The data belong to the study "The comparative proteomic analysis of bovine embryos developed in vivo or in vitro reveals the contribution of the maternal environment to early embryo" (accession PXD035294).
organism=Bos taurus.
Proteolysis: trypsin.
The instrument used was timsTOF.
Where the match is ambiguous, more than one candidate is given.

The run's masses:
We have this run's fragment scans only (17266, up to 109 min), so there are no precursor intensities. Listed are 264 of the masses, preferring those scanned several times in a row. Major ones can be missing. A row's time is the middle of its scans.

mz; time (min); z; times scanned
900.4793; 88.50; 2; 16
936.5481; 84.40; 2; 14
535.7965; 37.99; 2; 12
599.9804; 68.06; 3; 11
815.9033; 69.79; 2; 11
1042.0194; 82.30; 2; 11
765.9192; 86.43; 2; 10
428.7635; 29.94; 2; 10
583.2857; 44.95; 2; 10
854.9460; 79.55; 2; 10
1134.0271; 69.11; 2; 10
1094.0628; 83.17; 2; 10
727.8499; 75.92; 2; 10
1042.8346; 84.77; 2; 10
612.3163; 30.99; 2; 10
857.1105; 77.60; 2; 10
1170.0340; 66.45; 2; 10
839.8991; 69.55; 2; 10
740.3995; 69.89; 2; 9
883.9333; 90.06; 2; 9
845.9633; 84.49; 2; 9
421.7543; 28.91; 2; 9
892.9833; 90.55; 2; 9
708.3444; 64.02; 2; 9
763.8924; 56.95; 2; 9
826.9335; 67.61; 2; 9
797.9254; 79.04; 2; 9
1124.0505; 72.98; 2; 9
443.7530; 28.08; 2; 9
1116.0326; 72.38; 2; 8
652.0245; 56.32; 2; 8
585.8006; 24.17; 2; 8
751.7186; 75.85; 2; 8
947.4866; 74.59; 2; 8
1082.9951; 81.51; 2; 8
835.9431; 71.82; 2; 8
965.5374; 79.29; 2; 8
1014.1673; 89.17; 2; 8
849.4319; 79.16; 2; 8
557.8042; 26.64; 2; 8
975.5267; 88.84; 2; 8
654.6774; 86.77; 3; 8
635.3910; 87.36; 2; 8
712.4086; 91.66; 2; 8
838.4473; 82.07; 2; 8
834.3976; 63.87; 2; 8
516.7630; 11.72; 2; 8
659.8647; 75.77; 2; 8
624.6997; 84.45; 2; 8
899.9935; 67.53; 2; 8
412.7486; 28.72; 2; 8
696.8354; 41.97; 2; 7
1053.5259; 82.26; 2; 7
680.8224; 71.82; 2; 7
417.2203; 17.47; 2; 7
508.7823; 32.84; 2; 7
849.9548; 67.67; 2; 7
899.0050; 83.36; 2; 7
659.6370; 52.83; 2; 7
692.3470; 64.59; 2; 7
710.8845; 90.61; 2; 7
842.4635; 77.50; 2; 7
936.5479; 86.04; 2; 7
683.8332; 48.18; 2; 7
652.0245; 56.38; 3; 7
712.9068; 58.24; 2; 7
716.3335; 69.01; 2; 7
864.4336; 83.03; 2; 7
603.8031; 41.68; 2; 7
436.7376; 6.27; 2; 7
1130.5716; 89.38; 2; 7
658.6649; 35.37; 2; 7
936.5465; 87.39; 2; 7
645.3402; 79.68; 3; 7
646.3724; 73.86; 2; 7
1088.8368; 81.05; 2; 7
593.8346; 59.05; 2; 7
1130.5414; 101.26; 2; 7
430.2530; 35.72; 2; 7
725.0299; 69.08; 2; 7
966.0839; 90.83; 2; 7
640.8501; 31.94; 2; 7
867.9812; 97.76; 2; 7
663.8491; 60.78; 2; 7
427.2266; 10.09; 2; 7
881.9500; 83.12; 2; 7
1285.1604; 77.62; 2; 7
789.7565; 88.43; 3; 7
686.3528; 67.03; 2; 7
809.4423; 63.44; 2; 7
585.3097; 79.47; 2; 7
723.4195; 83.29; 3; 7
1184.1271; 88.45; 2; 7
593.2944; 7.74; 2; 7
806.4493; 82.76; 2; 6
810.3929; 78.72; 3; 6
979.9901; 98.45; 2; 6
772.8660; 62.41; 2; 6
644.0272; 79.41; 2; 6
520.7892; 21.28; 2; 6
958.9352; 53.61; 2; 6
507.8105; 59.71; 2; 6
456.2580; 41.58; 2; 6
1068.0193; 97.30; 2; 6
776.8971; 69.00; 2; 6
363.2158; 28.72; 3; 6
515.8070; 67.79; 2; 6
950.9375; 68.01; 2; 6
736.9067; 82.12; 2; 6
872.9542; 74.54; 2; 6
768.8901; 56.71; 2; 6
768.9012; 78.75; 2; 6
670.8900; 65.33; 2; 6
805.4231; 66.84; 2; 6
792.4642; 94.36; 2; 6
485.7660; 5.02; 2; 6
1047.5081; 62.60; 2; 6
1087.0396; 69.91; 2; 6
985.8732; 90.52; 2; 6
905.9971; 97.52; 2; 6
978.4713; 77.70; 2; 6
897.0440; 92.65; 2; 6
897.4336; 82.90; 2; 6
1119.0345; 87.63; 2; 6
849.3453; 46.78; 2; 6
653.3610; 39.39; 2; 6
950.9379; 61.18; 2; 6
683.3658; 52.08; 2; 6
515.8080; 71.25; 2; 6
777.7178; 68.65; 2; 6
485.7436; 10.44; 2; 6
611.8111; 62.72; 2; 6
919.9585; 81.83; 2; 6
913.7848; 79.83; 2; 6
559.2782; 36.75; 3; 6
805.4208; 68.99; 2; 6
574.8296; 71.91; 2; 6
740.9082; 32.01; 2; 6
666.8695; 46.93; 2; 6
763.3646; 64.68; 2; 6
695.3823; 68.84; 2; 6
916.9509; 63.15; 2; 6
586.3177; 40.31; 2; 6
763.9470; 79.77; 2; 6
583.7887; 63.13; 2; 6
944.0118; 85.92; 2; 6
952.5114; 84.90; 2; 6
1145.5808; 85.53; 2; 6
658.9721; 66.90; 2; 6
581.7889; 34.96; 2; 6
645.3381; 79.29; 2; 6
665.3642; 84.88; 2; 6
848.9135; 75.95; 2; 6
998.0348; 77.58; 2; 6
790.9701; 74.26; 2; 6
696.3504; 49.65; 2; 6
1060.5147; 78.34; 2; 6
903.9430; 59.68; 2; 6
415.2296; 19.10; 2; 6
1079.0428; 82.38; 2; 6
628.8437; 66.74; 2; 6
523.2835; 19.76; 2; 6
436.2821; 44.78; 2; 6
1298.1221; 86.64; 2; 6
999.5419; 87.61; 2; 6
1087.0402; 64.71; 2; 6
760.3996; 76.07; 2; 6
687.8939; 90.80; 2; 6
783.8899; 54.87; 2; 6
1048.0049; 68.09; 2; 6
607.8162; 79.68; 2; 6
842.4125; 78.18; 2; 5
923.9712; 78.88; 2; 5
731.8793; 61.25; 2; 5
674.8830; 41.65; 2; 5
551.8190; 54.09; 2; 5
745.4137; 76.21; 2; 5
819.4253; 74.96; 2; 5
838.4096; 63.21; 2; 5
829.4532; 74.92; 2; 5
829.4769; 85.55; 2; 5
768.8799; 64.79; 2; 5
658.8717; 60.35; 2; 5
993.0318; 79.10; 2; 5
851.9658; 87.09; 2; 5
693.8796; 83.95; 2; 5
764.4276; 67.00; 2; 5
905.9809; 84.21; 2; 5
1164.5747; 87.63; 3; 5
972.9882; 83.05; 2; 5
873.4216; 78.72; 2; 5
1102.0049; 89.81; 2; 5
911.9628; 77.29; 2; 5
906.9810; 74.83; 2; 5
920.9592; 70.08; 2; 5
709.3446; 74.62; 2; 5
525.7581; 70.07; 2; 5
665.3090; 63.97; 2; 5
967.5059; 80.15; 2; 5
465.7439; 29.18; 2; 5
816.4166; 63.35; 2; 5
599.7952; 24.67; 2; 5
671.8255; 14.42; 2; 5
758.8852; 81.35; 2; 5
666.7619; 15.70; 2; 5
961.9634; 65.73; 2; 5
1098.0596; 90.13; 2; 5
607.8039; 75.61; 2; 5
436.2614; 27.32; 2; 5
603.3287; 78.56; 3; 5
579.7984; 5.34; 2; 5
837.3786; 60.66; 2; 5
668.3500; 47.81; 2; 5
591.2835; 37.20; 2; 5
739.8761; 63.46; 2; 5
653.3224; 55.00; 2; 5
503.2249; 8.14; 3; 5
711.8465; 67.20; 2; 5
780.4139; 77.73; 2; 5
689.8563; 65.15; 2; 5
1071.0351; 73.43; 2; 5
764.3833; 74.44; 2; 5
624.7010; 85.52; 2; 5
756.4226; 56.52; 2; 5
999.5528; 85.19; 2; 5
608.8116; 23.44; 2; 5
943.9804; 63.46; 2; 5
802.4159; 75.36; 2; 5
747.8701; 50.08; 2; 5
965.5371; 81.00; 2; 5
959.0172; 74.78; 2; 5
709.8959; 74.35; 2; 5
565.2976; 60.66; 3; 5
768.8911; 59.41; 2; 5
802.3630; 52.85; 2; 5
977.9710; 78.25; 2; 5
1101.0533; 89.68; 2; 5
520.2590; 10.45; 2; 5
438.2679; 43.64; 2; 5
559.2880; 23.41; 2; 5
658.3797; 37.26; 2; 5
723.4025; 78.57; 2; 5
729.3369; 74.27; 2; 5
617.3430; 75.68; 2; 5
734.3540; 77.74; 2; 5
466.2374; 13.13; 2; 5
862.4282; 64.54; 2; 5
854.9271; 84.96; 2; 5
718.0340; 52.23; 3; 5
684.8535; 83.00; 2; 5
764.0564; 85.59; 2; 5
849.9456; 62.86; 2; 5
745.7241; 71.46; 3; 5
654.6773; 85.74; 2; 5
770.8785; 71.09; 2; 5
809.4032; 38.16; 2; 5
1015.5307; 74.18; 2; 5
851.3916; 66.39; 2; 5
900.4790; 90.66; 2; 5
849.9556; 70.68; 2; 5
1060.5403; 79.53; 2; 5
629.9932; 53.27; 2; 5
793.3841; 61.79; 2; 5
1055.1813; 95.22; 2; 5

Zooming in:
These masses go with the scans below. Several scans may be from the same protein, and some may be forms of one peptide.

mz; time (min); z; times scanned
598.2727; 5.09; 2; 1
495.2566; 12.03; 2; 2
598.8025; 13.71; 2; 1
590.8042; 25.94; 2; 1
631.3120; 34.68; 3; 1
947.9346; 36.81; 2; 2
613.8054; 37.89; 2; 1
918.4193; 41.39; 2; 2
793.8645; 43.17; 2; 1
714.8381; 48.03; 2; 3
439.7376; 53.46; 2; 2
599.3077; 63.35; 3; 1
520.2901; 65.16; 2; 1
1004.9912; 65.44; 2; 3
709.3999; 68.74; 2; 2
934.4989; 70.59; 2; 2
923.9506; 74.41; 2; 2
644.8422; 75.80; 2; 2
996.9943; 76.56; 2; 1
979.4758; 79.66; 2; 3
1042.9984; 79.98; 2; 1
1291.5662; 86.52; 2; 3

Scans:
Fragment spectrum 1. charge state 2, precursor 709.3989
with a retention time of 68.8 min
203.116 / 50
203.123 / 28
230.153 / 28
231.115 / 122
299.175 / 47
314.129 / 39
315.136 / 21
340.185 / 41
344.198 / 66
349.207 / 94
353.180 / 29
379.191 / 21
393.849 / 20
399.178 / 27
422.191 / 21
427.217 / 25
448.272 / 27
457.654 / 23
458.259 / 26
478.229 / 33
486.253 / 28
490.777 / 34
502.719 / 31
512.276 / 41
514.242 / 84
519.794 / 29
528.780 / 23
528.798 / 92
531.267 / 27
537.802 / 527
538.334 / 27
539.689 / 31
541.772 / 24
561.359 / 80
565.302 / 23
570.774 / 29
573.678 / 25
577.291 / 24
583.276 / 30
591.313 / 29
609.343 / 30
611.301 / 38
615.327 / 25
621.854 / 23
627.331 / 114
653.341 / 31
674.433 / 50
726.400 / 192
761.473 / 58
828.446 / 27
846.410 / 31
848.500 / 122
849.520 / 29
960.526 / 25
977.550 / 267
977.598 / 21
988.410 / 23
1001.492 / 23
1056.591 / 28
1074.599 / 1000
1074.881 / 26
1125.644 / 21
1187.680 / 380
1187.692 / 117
Assignments:
y3 +TTK	349.207
y4 +V	448.272
y5 +L	561.359
y6 +L	674.433
y7 +S	761.473
y8 +S	848.500
y9 +E	977.550
y10 +P	1074.599
y10^2	537.802
y11 +L	1187.692
b2 +VM	231.115
b3 +L	344.198
y2-H2O	230.153
y9-NH3	960.526
y10-H2O	1056.591
y10-H2O^2	528.798
a2	203.123
internal-LPE	340.185
internal-LPES	427.217
internal-PESSLL	627.331
Peptide candidates: {"VMLPESSLLVTTK": "firm"}
From: NLR family pyrin domain containing 14 (NLRP14, A0A3Q1LRH3)

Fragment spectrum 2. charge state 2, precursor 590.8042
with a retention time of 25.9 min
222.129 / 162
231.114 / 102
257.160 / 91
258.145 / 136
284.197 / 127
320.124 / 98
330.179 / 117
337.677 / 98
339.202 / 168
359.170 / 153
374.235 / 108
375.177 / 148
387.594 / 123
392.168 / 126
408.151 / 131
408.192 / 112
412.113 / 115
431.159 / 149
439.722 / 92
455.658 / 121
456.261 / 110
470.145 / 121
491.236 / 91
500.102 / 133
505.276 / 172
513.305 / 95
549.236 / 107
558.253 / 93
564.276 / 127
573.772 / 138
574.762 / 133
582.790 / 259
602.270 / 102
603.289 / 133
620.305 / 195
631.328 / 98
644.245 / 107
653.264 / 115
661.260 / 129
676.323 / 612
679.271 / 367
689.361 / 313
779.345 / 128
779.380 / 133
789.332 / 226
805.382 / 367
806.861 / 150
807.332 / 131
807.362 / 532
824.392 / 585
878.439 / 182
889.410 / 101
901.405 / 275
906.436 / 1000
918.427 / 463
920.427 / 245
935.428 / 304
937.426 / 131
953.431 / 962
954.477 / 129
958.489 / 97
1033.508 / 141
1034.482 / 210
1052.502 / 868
Assignments:
y3 +VQK	374.235
y4 +M	505.276
y5 +D	620.305
y7 +GF	824.392
y8 +E	953.431
y9 +V	1052.502
b6	676.323
b7 +M	807.362
b8 +V	906.436
b9 +Q	1034.482
y2-H2O	257.160
y2-NH3	258.145
y6-H2O^2	375.177
y8-H2O	935.428
b3-H2O	339.202
b8-NH3	889.410
a8	878.439
internal-MV	231.114
internal-GFD	320.124
internal-MVQ	359.170
Peptide candidates: {"KVEGFDMVQK": "firm"}
From: Perilipin-2 (PLIN2, Q9TUM6)

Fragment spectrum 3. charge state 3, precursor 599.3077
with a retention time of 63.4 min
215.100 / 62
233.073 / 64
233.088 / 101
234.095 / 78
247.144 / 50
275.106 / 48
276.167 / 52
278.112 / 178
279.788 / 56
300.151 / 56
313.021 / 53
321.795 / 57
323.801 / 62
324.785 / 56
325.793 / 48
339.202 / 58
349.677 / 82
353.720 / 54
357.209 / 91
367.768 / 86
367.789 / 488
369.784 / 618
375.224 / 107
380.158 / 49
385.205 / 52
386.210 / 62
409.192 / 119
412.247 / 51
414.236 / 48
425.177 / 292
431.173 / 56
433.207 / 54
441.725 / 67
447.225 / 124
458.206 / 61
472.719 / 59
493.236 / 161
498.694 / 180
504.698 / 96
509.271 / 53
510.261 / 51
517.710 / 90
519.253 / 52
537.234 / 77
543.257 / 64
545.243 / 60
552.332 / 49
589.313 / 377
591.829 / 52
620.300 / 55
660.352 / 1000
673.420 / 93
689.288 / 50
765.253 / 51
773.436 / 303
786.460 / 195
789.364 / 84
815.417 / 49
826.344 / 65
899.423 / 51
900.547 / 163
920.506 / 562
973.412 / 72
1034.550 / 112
Assignments: none made
Peptide candidates: no peptide assigned

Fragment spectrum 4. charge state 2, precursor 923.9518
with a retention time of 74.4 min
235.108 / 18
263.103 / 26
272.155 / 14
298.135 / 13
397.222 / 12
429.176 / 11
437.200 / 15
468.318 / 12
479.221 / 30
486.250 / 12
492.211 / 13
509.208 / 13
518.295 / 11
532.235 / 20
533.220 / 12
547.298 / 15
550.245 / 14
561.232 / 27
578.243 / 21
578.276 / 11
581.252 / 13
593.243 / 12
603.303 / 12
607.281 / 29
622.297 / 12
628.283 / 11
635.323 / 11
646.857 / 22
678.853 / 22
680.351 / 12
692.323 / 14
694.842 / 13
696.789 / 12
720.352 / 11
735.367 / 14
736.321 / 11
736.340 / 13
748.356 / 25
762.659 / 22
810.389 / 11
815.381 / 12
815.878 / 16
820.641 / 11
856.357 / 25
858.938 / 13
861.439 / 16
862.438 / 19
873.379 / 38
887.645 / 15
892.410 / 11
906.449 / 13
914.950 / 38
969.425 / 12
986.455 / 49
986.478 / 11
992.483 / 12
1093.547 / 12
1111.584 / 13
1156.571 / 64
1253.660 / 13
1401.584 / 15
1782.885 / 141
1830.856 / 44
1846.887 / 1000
Assignments:
y4	479.221
y5 +Q	607.281
y6 +E	736.321
y7 +H	873.379
y8 +L	986.478
y10 +GL	1156.571
y11^2 +L	635.323
y12^2 +S	678.853
b2 +DF	263.103
b5 +IDS	578.243
b7 +LG	748.356
b8 +L	861.439
b10 +LH	1111.584
b14^2	815.381
y7-NH3	856.357
b10-H2O	1093.547
b10-H2O^2	547.298
a2	235.108
a7	720.352
p-H2O^2	914.950
p	1846.887
b14^2 isotope	815.878
Peptide candidates: {"DFIDSLGLLHEQNM(ox)AK": "firm"}
From: Eukaryotic translation initiation factor 3 subunit M (EIF3M, Q3T148)

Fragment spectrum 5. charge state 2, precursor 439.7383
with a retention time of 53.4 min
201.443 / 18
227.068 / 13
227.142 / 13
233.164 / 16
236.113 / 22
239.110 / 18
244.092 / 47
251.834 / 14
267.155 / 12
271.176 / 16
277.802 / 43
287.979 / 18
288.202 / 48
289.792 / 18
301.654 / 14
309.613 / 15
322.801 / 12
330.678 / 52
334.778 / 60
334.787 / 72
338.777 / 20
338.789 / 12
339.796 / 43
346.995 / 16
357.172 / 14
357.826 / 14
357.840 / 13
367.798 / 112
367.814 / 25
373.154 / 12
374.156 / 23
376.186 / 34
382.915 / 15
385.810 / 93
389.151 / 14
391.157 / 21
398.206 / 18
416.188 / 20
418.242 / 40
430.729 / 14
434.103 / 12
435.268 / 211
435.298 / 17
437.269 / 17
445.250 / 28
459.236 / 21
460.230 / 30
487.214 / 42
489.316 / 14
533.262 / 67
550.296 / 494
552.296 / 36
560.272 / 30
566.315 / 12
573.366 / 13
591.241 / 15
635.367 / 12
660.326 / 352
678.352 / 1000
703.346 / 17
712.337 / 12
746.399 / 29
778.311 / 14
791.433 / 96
Assignments:
y2 +LR	288.202
y3 +F	435.268
y4 +D	550.296
y5 +Q	678.352
y6 +L	791.433
y2-NH3	271.176
y3-NH3	418.242
y4-NH3	533.262
y5-H2O^2	330.678
p-H2O^2	430.729
internal-QD	244.092
internal-LQD	357.172
internal-DFL	376.186
internal-QDF	391.157
Peptide candidates: {"SLQDFLR": "firm"}
From: Protein-arginine deiminase (PADI6, A0AAA9TGP5)

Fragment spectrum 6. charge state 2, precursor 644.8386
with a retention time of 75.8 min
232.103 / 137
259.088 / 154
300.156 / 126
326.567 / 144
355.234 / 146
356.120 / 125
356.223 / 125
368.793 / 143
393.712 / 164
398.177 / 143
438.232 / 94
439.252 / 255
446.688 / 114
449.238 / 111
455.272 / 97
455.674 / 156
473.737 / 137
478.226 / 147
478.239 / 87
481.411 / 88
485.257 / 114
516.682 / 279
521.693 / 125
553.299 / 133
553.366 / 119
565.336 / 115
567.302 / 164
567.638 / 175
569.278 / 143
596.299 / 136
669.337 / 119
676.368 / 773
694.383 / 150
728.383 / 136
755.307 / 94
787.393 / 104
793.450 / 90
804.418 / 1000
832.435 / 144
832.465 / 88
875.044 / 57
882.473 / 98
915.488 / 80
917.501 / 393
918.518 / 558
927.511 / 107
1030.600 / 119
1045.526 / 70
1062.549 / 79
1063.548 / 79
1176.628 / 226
Assignments:
y4	478.239
y6 +VV	676.368
y7 +Q	804.418
y8 +L	917.501
y9 +L	1030.600
b2 +EE	259.088
b4 +LL	485.257
y7-NH3	787.393
y7-H2O^2	393.712
b5-NH3	596.299
b6-H2O	694.383
b7-H2O	793.450
internal-VEA	300.156
internal-LLQ	355.234
Peptide candidates: {"EELLQVVEAMK": "firm"}
From: Kinesin-like protein KIF20A (KIF20A, Q29RT6)

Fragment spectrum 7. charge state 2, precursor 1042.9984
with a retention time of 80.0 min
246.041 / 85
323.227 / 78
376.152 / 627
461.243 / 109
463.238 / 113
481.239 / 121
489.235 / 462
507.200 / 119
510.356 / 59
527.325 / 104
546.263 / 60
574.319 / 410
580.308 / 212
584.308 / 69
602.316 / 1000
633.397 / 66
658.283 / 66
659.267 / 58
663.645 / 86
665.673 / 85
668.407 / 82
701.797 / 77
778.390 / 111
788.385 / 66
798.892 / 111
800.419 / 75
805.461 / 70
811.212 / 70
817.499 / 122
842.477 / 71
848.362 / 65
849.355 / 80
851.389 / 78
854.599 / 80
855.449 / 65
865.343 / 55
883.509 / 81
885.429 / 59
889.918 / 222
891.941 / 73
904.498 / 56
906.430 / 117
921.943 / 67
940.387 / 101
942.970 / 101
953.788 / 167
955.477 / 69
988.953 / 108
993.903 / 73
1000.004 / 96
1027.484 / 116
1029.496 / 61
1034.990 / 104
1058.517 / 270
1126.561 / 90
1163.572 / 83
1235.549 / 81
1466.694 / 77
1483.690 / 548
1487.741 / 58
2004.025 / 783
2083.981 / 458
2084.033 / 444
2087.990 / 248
Assignments:
y4	481.239
y5 +V	580.308
y10	1027.484
y11 +V	1126.561
y14 +PEM	1483.690
y15^2 +L	798.892
b3 +DM(ox)I	376.152
b4 +I	489.235
b5 +L	602.316
b9	1058.517
b5-H2O	584.308
a4	461.243
Peptide candidates: {"DM(ox)IILPEMVGSM(ox)VGVYNGK": "good"}
From: Small ribosomal subunit protein uS19 (RPS15, Q56K10)

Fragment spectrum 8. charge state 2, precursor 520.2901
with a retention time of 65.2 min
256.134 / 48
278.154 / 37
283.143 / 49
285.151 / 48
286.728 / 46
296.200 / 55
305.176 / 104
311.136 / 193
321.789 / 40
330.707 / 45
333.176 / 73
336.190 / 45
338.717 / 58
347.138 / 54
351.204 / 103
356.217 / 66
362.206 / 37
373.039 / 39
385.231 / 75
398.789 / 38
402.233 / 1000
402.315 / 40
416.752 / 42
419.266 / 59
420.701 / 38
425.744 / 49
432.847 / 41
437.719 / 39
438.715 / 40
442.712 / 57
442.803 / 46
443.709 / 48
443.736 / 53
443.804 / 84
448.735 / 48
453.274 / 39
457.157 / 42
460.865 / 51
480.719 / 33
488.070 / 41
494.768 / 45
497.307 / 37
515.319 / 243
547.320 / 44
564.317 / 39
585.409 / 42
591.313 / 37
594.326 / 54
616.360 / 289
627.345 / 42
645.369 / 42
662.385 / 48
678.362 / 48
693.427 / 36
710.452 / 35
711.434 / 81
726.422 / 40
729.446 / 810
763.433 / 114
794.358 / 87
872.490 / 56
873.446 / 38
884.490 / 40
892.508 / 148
Assignments:
y3 +GTK	305.176
y4 +P	402.233
y5 +L	515.319
y6 +T	616.360
y7 +L	729.446
y8 +Y	892.508
b2 +FY	311.136
y5-H2O	497.307
y7-H2O	711.434
y7-H2O^2	356.217
a2	283.143
Peptide candidates: {"FYLTLPGTK": "firm"}
From: Dedicator of cytokinesis 5 (DOCK5, A0A3Q1MC59)

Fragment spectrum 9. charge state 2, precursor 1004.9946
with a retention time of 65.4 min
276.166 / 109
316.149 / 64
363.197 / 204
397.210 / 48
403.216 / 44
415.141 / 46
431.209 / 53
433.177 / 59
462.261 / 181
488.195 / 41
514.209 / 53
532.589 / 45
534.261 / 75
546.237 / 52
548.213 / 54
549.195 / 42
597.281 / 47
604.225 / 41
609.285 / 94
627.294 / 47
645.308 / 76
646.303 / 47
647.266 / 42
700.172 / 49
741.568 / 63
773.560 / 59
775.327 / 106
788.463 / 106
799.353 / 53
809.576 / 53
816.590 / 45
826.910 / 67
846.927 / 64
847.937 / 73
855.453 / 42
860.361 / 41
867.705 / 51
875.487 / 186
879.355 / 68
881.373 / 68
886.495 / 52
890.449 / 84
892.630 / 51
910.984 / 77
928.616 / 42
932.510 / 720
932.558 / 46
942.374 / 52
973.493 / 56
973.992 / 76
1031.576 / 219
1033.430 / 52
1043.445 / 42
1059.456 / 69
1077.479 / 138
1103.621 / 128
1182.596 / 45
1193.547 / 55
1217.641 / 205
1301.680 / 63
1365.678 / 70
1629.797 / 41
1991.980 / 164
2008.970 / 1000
Assignments:
y2 +TR	276.166
y3 +S	363.197
y4 +V	462.261
y7 +NIV	788.463
y8 +S	875.487
y9 +G	932.510
y10 +V	1031.576
y12 +DA	1217.641
b4	431.209
b5 +D	546.237
b6 +V	645.308
b10	1077.479
b6-H2O	627.294
b10-H2O	1059.456
a4	403.216
p	2008.970
internal-SID	316.149
Peptide candidates: {"TESIDVM(ox)DAVGSNIVVSTR": "firm"}
From: NADH-ubiquinone oxidoreductase 75 kDa subunit, mitochondrial (NDUFS1, P15690)

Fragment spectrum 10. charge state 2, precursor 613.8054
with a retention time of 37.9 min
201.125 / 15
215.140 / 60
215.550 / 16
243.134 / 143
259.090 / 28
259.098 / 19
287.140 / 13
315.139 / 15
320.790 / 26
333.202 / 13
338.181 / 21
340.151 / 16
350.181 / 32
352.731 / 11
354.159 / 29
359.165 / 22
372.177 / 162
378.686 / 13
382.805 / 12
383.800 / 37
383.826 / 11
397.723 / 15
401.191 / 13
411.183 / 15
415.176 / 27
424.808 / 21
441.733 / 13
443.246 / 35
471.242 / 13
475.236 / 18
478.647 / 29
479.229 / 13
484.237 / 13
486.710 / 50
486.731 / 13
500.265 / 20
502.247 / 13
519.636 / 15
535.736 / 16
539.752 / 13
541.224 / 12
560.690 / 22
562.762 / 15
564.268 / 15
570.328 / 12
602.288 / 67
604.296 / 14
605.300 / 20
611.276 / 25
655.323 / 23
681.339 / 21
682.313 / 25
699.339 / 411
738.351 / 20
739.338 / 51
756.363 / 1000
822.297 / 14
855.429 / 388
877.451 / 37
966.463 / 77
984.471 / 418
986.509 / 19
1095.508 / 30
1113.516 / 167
Assignments:
y2 +YR	338.181
y4 +YT	602.288
y5 +P	699.339
y5^2	350.181
y6 +G	756.363
y6^2	378.686
y7 +V	855.429
y8 +E	984.471
y9 +E	1113.516
b2 +LE	243.134
b3 +E	372.177
b4 +V	471.242
y5-H2O	681.339
y5-NH3	682.313
y6-H2O	738.351
y6-NH3	739.338
y8-H2O	966.463
y9-H2O	1095.508
b3-H2O	354.159
a2	215.140
a4	443.246
p-NH3^2	605.300
internal-EE	259.090
Peptide candidates: {"LEEVGPYTYR": "firm"}
From: SCARB2 protein (SCARB2, A6QQP4)

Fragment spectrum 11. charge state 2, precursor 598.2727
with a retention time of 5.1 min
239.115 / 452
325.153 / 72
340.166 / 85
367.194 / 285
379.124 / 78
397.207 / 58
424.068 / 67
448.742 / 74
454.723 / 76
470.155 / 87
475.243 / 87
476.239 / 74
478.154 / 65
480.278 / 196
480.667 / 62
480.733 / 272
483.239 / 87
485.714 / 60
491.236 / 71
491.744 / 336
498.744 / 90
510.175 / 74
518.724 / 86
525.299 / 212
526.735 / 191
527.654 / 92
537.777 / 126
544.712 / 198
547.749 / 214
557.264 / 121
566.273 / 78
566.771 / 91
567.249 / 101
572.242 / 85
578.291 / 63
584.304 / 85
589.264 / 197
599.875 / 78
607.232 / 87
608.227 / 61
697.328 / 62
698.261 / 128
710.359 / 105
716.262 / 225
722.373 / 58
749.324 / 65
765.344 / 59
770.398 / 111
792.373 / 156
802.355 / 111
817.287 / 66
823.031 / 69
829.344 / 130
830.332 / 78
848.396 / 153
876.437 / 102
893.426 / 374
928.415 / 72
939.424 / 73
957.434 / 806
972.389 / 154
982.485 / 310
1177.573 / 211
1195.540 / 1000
Assignments:
y3 +YGK	367.194
y4 +L	480.278
y9	957.434
y10^2 +H	547.749
b2 +TH	239.115
b3 +T	340.166
b7	716.262
b8 +L	829.344
y5-NH3	578.291
y9-CH4SO	893.426
y9-H2O	939.424
b7-H2O	698.261
b8-CH4SO	765.344
b9-CH4SO	928.415
p-CH4SO^2	566.273
p-H2O^2	589.264
p	1195.540
p-CH4SO^2 isotope	566.771
Peptide candidates: {"THTM(ox)GGDLYGK": "firm"}
From: Kinesin-like protein (KIF2C, A0AAF6DLX8)

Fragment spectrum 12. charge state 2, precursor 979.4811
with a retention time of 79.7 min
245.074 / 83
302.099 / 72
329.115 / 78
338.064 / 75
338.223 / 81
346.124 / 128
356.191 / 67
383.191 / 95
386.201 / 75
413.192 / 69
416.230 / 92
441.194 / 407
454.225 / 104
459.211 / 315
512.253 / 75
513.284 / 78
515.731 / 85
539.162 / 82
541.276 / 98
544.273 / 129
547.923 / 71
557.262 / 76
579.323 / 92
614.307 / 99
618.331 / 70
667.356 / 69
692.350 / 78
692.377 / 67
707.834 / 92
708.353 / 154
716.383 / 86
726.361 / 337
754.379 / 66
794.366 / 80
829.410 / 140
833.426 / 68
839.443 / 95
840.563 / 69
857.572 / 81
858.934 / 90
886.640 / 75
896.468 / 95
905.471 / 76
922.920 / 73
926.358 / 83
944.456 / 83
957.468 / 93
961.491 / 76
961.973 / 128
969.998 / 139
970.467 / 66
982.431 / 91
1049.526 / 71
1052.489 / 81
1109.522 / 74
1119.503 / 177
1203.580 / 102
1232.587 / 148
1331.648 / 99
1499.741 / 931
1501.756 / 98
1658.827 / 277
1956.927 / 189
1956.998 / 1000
Assignments:
y6	716.383
y9 +C(cam)QD	1119.503
y10 +I	1232.587
y11 +V	1331.648
y13 +PA	1499.741
b2 +DE	245.074
b3 +T	346.124
b4 +L	459.211
b7 +PAV	726.361
b8 +I	839.443
b4-H2O	441.194
b7-H2O	708.353
b10-H2O	1109.522
p-H2O^2	970.467
internal-NLQ	356.191
internal-PAVIC(cam)	541.276
Peptide candidates: {"DETLPAVIC(cam)QDVDNLQK": "good"}
From: Nucleoporin 58 (NUP58, A0AAA9SB14)

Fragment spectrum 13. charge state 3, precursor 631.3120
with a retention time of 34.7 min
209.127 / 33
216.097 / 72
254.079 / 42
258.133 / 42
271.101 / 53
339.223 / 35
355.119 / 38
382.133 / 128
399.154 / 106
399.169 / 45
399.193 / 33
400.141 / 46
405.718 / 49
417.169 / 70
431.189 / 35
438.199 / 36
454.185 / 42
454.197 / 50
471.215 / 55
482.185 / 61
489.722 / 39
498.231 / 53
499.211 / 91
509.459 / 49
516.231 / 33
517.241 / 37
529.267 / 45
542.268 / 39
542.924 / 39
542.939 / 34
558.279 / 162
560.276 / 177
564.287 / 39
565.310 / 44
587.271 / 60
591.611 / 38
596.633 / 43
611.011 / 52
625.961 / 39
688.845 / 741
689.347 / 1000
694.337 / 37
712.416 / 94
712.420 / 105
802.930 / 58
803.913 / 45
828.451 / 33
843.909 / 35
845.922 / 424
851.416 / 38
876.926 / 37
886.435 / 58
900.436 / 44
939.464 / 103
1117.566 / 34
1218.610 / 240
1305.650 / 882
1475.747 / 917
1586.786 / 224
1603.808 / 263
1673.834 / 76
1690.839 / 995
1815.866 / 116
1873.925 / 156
Assignments:
y6	712.420
y9^2 +YED	560.276
y10 +V	1218.610
y11 +S	1305.650
y12^2 +A	688.845
y13 +V	1475.747
y14 +Q	1603.808
y15 +S	1690.839
y15^2	845.922
y15^3	564.287
b4	417.169
b6 +VA	587.271
y8-NH3	939.464
y14-NH3	1586.786
b3-H2O	271.101
b4-H2O	399.154
b4-NH3	400.141
b5-H2O	498.231
b5-NH3	499.211
internal-SQ	216.097
y12^2 isotope	689.347
Peptide candidates: {"SNSQVASVYEDPNRLGR": "firm"}
From: Protein-arginine deiminase (PADI6, A0AAA9TGP5)

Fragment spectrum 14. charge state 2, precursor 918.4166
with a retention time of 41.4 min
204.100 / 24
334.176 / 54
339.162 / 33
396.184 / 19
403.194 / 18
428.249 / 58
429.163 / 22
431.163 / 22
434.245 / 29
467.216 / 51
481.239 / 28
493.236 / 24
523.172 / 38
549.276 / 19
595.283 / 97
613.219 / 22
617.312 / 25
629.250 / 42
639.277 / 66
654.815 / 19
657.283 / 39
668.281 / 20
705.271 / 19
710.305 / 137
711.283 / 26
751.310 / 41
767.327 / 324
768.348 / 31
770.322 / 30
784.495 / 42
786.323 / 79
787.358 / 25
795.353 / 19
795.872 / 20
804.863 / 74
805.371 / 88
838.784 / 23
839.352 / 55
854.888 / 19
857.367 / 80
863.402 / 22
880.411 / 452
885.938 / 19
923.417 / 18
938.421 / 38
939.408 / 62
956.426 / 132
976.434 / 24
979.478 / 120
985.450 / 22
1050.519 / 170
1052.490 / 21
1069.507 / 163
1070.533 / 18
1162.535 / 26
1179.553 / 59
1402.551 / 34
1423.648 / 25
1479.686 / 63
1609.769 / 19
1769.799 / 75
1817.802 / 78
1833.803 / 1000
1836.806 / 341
Assignments:
y3 +EYR	467.216
y5 +GA	595.283
y6 +D	710.305
y7 +G	767.327
y8 +L	880.411
y9 +V	979.478
y10 +A	1050.519
y11 +E	1179.553
y14 +GDQ	1479.686
b6	657.283
b7 +E	786.323
b8 +A	857.367
b9 +V	956.426
b10 +L	1069.507
y8-NH3	863.402
y9-H2O^2	481.239
y11-NH3	1162.535
y15-H2O^2	795.353
b3-H2O	339.162
b4-H2O	396.184
b6-H2O	639.277
b8-H2O	839.352
b9-H2O	938.421
b9-NH3	939.408
b10-NH3	1052.490
Peptide candidates: {"EVQGDQEAVLGDGAEYR": "firm"}
From: NLR family pyrin domain containing 14 (NLRP14, A0A3Q1LRH3)

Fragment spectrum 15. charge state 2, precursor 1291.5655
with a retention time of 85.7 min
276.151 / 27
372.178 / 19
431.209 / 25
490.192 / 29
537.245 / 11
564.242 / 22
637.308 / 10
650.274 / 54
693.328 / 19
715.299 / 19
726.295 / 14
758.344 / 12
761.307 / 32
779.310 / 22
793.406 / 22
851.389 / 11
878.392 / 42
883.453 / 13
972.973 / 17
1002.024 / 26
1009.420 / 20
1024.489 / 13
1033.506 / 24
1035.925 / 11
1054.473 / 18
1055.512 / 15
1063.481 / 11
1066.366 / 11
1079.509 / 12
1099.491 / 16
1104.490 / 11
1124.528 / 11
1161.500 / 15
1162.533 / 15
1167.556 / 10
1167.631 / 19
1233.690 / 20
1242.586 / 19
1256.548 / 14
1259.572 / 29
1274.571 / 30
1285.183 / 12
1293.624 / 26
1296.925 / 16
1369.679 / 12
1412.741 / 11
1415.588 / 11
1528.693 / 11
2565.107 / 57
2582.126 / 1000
Assignments:
y2 +EK	276.151
y9	1054.473
y10 +L	1167.556
y21^2	1161.500
b6	650.274
b7 +E	779.310
b8 +V	878.392
b7-H2O	761.307
p	2582.126
Peptide candidates: {"IM(ox)QSSSEVGYDAMLGDFVNM(ox)VEK": "good"}
From: 60 kDa heat shock protein, mitochondrial (HSPD1, P31081)

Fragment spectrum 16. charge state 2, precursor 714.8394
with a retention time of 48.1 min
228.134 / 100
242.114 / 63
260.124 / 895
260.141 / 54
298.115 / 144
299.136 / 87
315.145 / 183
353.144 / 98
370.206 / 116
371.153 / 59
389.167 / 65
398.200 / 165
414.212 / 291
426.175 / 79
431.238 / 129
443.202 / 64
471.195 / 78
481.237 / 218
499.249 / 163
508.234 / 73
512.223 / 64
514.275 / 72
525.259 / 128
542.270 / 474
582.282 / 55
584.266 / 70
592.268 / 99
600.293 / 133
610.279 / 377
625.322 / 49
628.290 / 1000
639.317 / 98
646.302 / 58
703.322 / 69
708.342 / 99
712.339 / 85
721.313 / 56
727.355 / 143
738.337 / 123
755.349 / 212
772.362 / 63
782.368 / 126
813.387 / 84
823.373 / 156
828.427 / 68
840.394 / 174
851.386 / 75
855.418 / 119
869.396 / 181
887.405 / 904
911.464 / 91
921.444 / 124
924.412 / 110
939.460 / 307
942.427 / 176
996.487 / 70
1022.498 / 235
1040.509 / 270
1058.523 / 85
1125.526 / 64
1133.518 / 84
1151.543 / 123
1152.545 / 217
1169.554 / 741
Assignments: none made
Peptide candidates: no peptide assigned

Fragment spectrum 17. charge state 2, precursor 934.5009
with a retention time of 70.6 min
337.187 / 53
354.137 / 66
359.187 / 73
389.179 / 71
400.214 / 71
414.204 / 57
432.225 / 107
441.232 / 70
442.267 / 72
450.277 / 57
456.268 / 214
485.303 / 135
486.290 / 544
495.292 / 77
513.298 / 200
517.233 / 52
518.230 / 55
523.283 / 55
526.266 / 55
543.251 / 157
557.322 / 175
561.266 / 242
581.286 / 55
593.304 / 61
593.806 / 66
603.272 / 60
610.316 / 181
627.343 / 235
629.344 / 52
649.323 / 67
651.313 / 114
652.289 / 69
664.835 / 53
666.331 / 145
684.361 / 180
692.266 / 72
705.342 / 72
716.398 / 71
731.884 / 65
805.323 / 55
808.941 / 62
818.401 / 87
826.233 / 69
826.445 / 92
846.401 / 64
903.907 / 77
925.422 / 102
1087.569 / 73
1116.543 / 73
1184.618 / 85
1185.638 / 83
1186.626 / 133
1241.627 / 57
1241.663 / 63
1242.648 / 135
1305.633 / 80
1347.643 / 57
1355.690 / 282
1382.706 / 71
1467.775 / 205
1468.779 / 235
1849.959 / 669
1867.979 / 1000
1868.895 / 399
Assignments:
y4	486.290
y5 +A	557.322
y10	1087.569
y11 +P	1184.618
y12 +G	1241.663
y13 +N	1355.690
y14 +L	1468.779
b5	400.214
b6 +L	513.298
b7 +N	627.343
b8 +G	684.361
b15	1382.706
y16-NH3^2	826.445
b6-H2O	495.292
b7-NH3	610.316
a6	485.303
p	1867.979
Peptide candidates: {"AAGSLLNGPPQFSAAPEIK": "good"}
From: CCR4-NOT transcription complex subunit 3 (CNOT3, E1BCS1)

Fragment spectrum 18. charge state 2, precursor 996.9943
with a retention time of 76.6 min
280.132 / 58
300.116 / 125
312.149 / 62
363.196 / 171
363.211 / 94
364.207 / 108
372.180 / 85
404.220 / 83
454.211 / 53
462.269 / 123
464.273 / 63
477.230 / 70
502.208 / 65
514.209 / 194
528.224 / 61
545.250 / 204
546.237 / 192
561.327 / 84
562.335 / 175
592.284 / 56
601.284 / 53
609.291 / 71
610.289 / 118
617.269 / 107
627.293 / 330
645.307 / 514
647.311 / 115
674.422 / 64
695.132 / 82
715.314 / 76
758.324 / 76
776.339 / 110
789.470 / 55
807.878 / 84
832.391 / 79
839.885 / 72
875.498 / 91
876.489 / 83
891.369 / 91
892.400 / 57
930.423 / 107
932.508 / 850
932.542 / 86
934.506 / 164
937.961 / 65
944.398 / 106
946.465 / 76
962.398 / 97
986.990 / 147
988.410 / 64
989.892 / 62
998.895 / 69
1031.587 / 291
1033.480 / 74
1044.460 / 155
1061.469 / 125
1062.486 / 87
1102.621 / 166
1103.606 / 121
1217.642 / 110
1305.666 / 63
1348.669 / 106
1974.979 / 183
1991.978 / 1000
Compared with scan 9, this peptide measures about 16.00 Da lighter. Recurring here: that scan's b5, b6, y3, y4, y8, y9, y10 and y12. Shifted by that mass: that scan's b10 to 1061.469.
Assignments:
y3 +STR	363.196
y4 +V	462.269
y5 +V	561.327
y6 +I	674.422
y8 +SN	875.498
y9 +G	932.508
y10 +V	1031.587
y11 +A	1102.621
y12 +D	1217.642
y13 +M	1348.669
y18^2	946.465
b5	546.237
b6 +V	645.307
b7 +M	776.339
b8 +D	891.369
b9 +A	962.398
b10 +V	1061.469
y18-NH3^2	937.961
b3-H2O	300.116
b5-H2O	528.224
b6-H2O	627.293
b7-H2O	758.324
b9-H2O	944.398
a10	1033.480
Peptide candidates: {"TESIDVMDAVGSNIVVSTR": "firm"}
From: NADH-ubiquinone oxidoreductase 75 kDa subunit, mitochondrial (NDUFS1, P15690)

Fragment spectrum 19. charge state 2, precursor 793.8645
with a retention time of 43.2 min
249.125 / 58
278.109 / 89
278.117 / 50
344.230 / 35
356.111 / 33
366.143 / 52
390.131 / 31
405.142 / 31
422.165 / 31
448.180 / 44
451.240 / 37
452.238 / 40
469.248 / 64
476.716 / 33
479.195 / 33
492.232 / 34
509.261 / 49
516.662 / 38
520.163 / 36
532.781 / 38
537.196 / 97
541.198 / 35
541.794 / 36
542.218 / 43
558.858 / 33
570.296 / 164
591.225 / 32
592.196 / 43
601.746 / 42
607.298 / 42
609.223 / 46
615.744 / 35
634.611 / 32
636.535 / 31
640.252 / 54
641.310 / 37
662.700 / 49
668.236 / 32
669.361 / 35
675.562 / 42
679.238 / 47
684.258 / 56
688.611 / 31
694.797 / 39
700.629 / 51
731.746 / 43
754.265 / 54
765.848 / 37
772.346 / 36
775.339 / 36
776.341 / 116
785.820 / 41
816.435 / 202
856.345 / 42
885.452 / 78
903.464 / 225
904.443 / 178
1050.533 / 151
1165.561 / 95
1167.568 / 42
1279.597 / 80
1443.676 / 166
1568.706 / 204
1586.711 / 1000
Assignments:
y4	469.248
y5 +T	570.296
y6 +V	669.361
y7 +F	816.435
y8 +S	903.464
y8^2	452.238
y9 +F	1050.533
y10 +D	1165.561
y11 +N	1279.597
b4	422.165
b5 +D	537.196
b6 +F	684.258
y4-H2O	451.240
y8-H2O	885.452
b4-NH3	405.142
b5-NH3	520.163
b7-NH3	754.265
p	1586.711
Peptide candidates: {"GSYNDFSFVTHANK": "firm"}
From: Phosphatidylserine decarboxylase proenzyme, mitochondrial (PISD, Q58DH2)

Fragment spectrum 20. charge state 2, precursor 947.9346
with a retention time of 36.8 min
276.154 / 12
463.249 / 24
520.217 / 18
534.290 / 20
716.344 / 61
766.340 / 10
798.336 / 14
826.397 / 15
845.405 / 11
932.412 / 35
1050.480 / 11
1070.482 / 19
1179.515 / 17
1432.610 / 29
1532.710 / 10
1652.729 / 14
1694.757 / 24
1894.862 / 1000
Assignments:
y2 +EK	276.154
y4 +ED	520.217
y6 +PV	716.344
y7 +E	845.405
y8 +S	932.412
y12	1432.610
y13^2 +V	766.340
y14 +Y	1694.757
b4	463.249
b5 +A	534.290
b7 +EY	826.397
b9 +HS	1050.480
b10 +E	1179.515
p	1894.862
Peptide candidates: {"SLYVAEYHSEPVEDEK": "firm"}
From: Probable ATP-dependent RNA helicase DDX6 (DDX6, E1BDM8)

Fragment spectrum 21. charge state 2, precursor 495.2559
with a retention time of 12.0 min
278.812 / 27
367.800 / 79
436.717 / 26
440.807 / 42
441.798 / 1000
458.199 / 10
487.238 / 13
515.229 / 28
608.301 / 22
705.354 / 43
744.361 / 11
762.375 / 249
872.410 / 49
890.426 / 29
Assignments:
y5	608.301
y6 +P	705.354
y7 +G	762.375
y8 +Q	890.426
y7-H2O	744.361
y8-H2O^2	436.717
Peptide candidates: {"VQGPSC(cam)ITK": "firm"}
From: Protein-arginine deiminase (PADI6, A0AAA9TGP5)

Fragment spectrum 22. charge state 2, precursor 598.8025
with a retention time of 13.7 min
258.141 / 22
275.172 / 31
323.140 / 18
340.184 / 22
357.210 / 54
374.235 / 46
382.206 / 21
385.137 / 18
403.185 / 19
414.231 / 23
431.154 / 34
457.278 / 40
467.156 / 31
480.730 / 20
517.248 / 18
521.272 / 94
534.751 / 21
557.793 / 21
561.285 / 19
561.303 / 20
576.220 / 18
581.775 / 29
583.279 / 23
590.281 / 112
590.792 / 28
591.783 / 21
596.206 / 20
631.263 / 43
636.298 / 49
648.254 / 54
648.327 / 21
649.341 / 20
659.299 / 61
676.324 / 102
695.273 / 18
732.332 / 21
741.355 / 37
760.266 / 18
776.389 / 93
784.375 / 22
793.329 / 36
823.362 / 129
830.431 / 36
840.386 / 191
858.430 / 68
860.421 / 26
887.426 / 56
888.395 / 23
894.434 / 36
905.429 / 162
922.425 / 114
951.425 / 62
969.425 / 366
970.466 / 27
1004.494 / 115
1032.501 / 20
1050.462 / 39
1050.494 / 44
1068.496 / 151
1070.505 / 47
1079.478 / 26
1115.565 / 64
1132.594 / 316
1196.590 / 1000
Compared with scan 2, this peptide measures about 16.00 Da heavier. Shared peaks include that scan's b6 and y3. Shifted by that mass: that scan's b7 to 823.362, b8 to 922.425, b9 to 1050.494, y4 to 521.272, y5 to 636.298.
Assignments:
y2 +QK	275.172
y3 +V	374.235
y4 +M(ox)	521.272
y5 +D	636.298
y7 +GF	840.386
y8 +E	969.425
y9 +V	1068.496
y9^2	534.751
b3 +KVE	357.210
b4 +G	414.231
b5 +F	561.303
b6 +D	676.324
b7 +M(ox)	823.362
b8 +V	922.425
b9 +Q	1050.494
y2-NH3	258.141
y7-CH4SO	776.389
y8-CH4SO	905.429
y8-H2O	951.425
y9-CH4SO	1004.494
b3-NH3	340.184
b6-NH3	659.299
b7-H2O^2	403.185
b8-CH4SO	858.430
a6	648.327
a8	894.434
p-NH3^2	590.281
p	1196.590
internal-GFDM(ox)	467.156
Peptide candidates: {"KVEGFDM(ox)VQK": "firm"}
From: Perilipin-2 (PLIN2, Q9TUM6)

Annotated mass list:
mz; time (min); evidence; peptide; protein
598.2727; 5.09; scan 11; THTM(ox)GGDLYGK; KIF2C
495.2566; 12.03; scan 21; VQGPSC(cam)ITK; PADI6
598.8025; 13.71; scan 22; KVEGFDM(ox)VQK; PLIN2
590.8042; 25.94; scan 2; KVEGFDMVQK; PLIN2
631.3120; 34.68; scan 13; SNSQVASVYEDPNRLGR; PADI6
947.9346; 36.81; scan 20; SLYVAEYHSEPVEDEK; DDX6
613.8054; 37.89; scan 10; LEEVGPYTYR; SCARB2
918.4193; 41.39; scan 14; EVQGDQEAVLGDGAEYR; NLRP14
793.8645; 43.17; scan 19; GSYNDFSFVTHANK; PISD
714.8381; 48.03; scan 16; unknown; -
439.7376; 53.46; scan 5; SLQDFLR; PADI6
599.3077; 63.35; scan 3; unknown; -
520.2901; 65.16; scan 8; FYLTLPGTK; DOCK5
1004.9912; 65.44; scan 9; TESIDVM(ox)DAVGSNIVVSTR; NDUFS1
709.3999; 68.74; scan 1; VMLPESSLLVTTK; NLRP14
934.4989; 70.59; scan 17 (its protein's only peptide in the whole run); AAGSLLNGPPQFSAAPEIK; CNOT3 (rests on one peptide)
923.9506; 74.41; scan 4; DFIDSLGLLHEQNM(ox)AK; EIF3M
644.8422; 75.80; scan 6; EELLQVVEAMK; KIF20A
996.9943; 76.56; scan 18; TESIDVMDAVGSNIVVSTR; NDUFS1
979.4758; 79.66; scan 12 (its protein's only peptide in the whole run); DETLPAVIC(cam)QDVDNLQK; NUP58 (rests on one peptide)
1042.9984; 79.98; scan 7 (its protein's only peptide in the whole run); DM(ox)IILPEMVGSM(ox)VGVYNGK; RPS15 (rests on one peptide)
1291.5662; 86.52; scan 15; IM(ox)QSSSEVGYDAMLGDFVNM(ox)VEK; HSPD1

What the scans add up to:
- Scans 1 and 14: 2 peptides of NLR family pyrin domain containing 14 (NLRP14, A0A3Q1LRH3). These scans cover residues 112-128 and 297-309 of its 1096 residues.
- Scans 5, 13 and 21: 3 peptides of Protein-arginine deiminase (PADI6, A0AAA9TGP5). These scans cover residues 186-194, 333-349 and 449-455 of its 688 residues.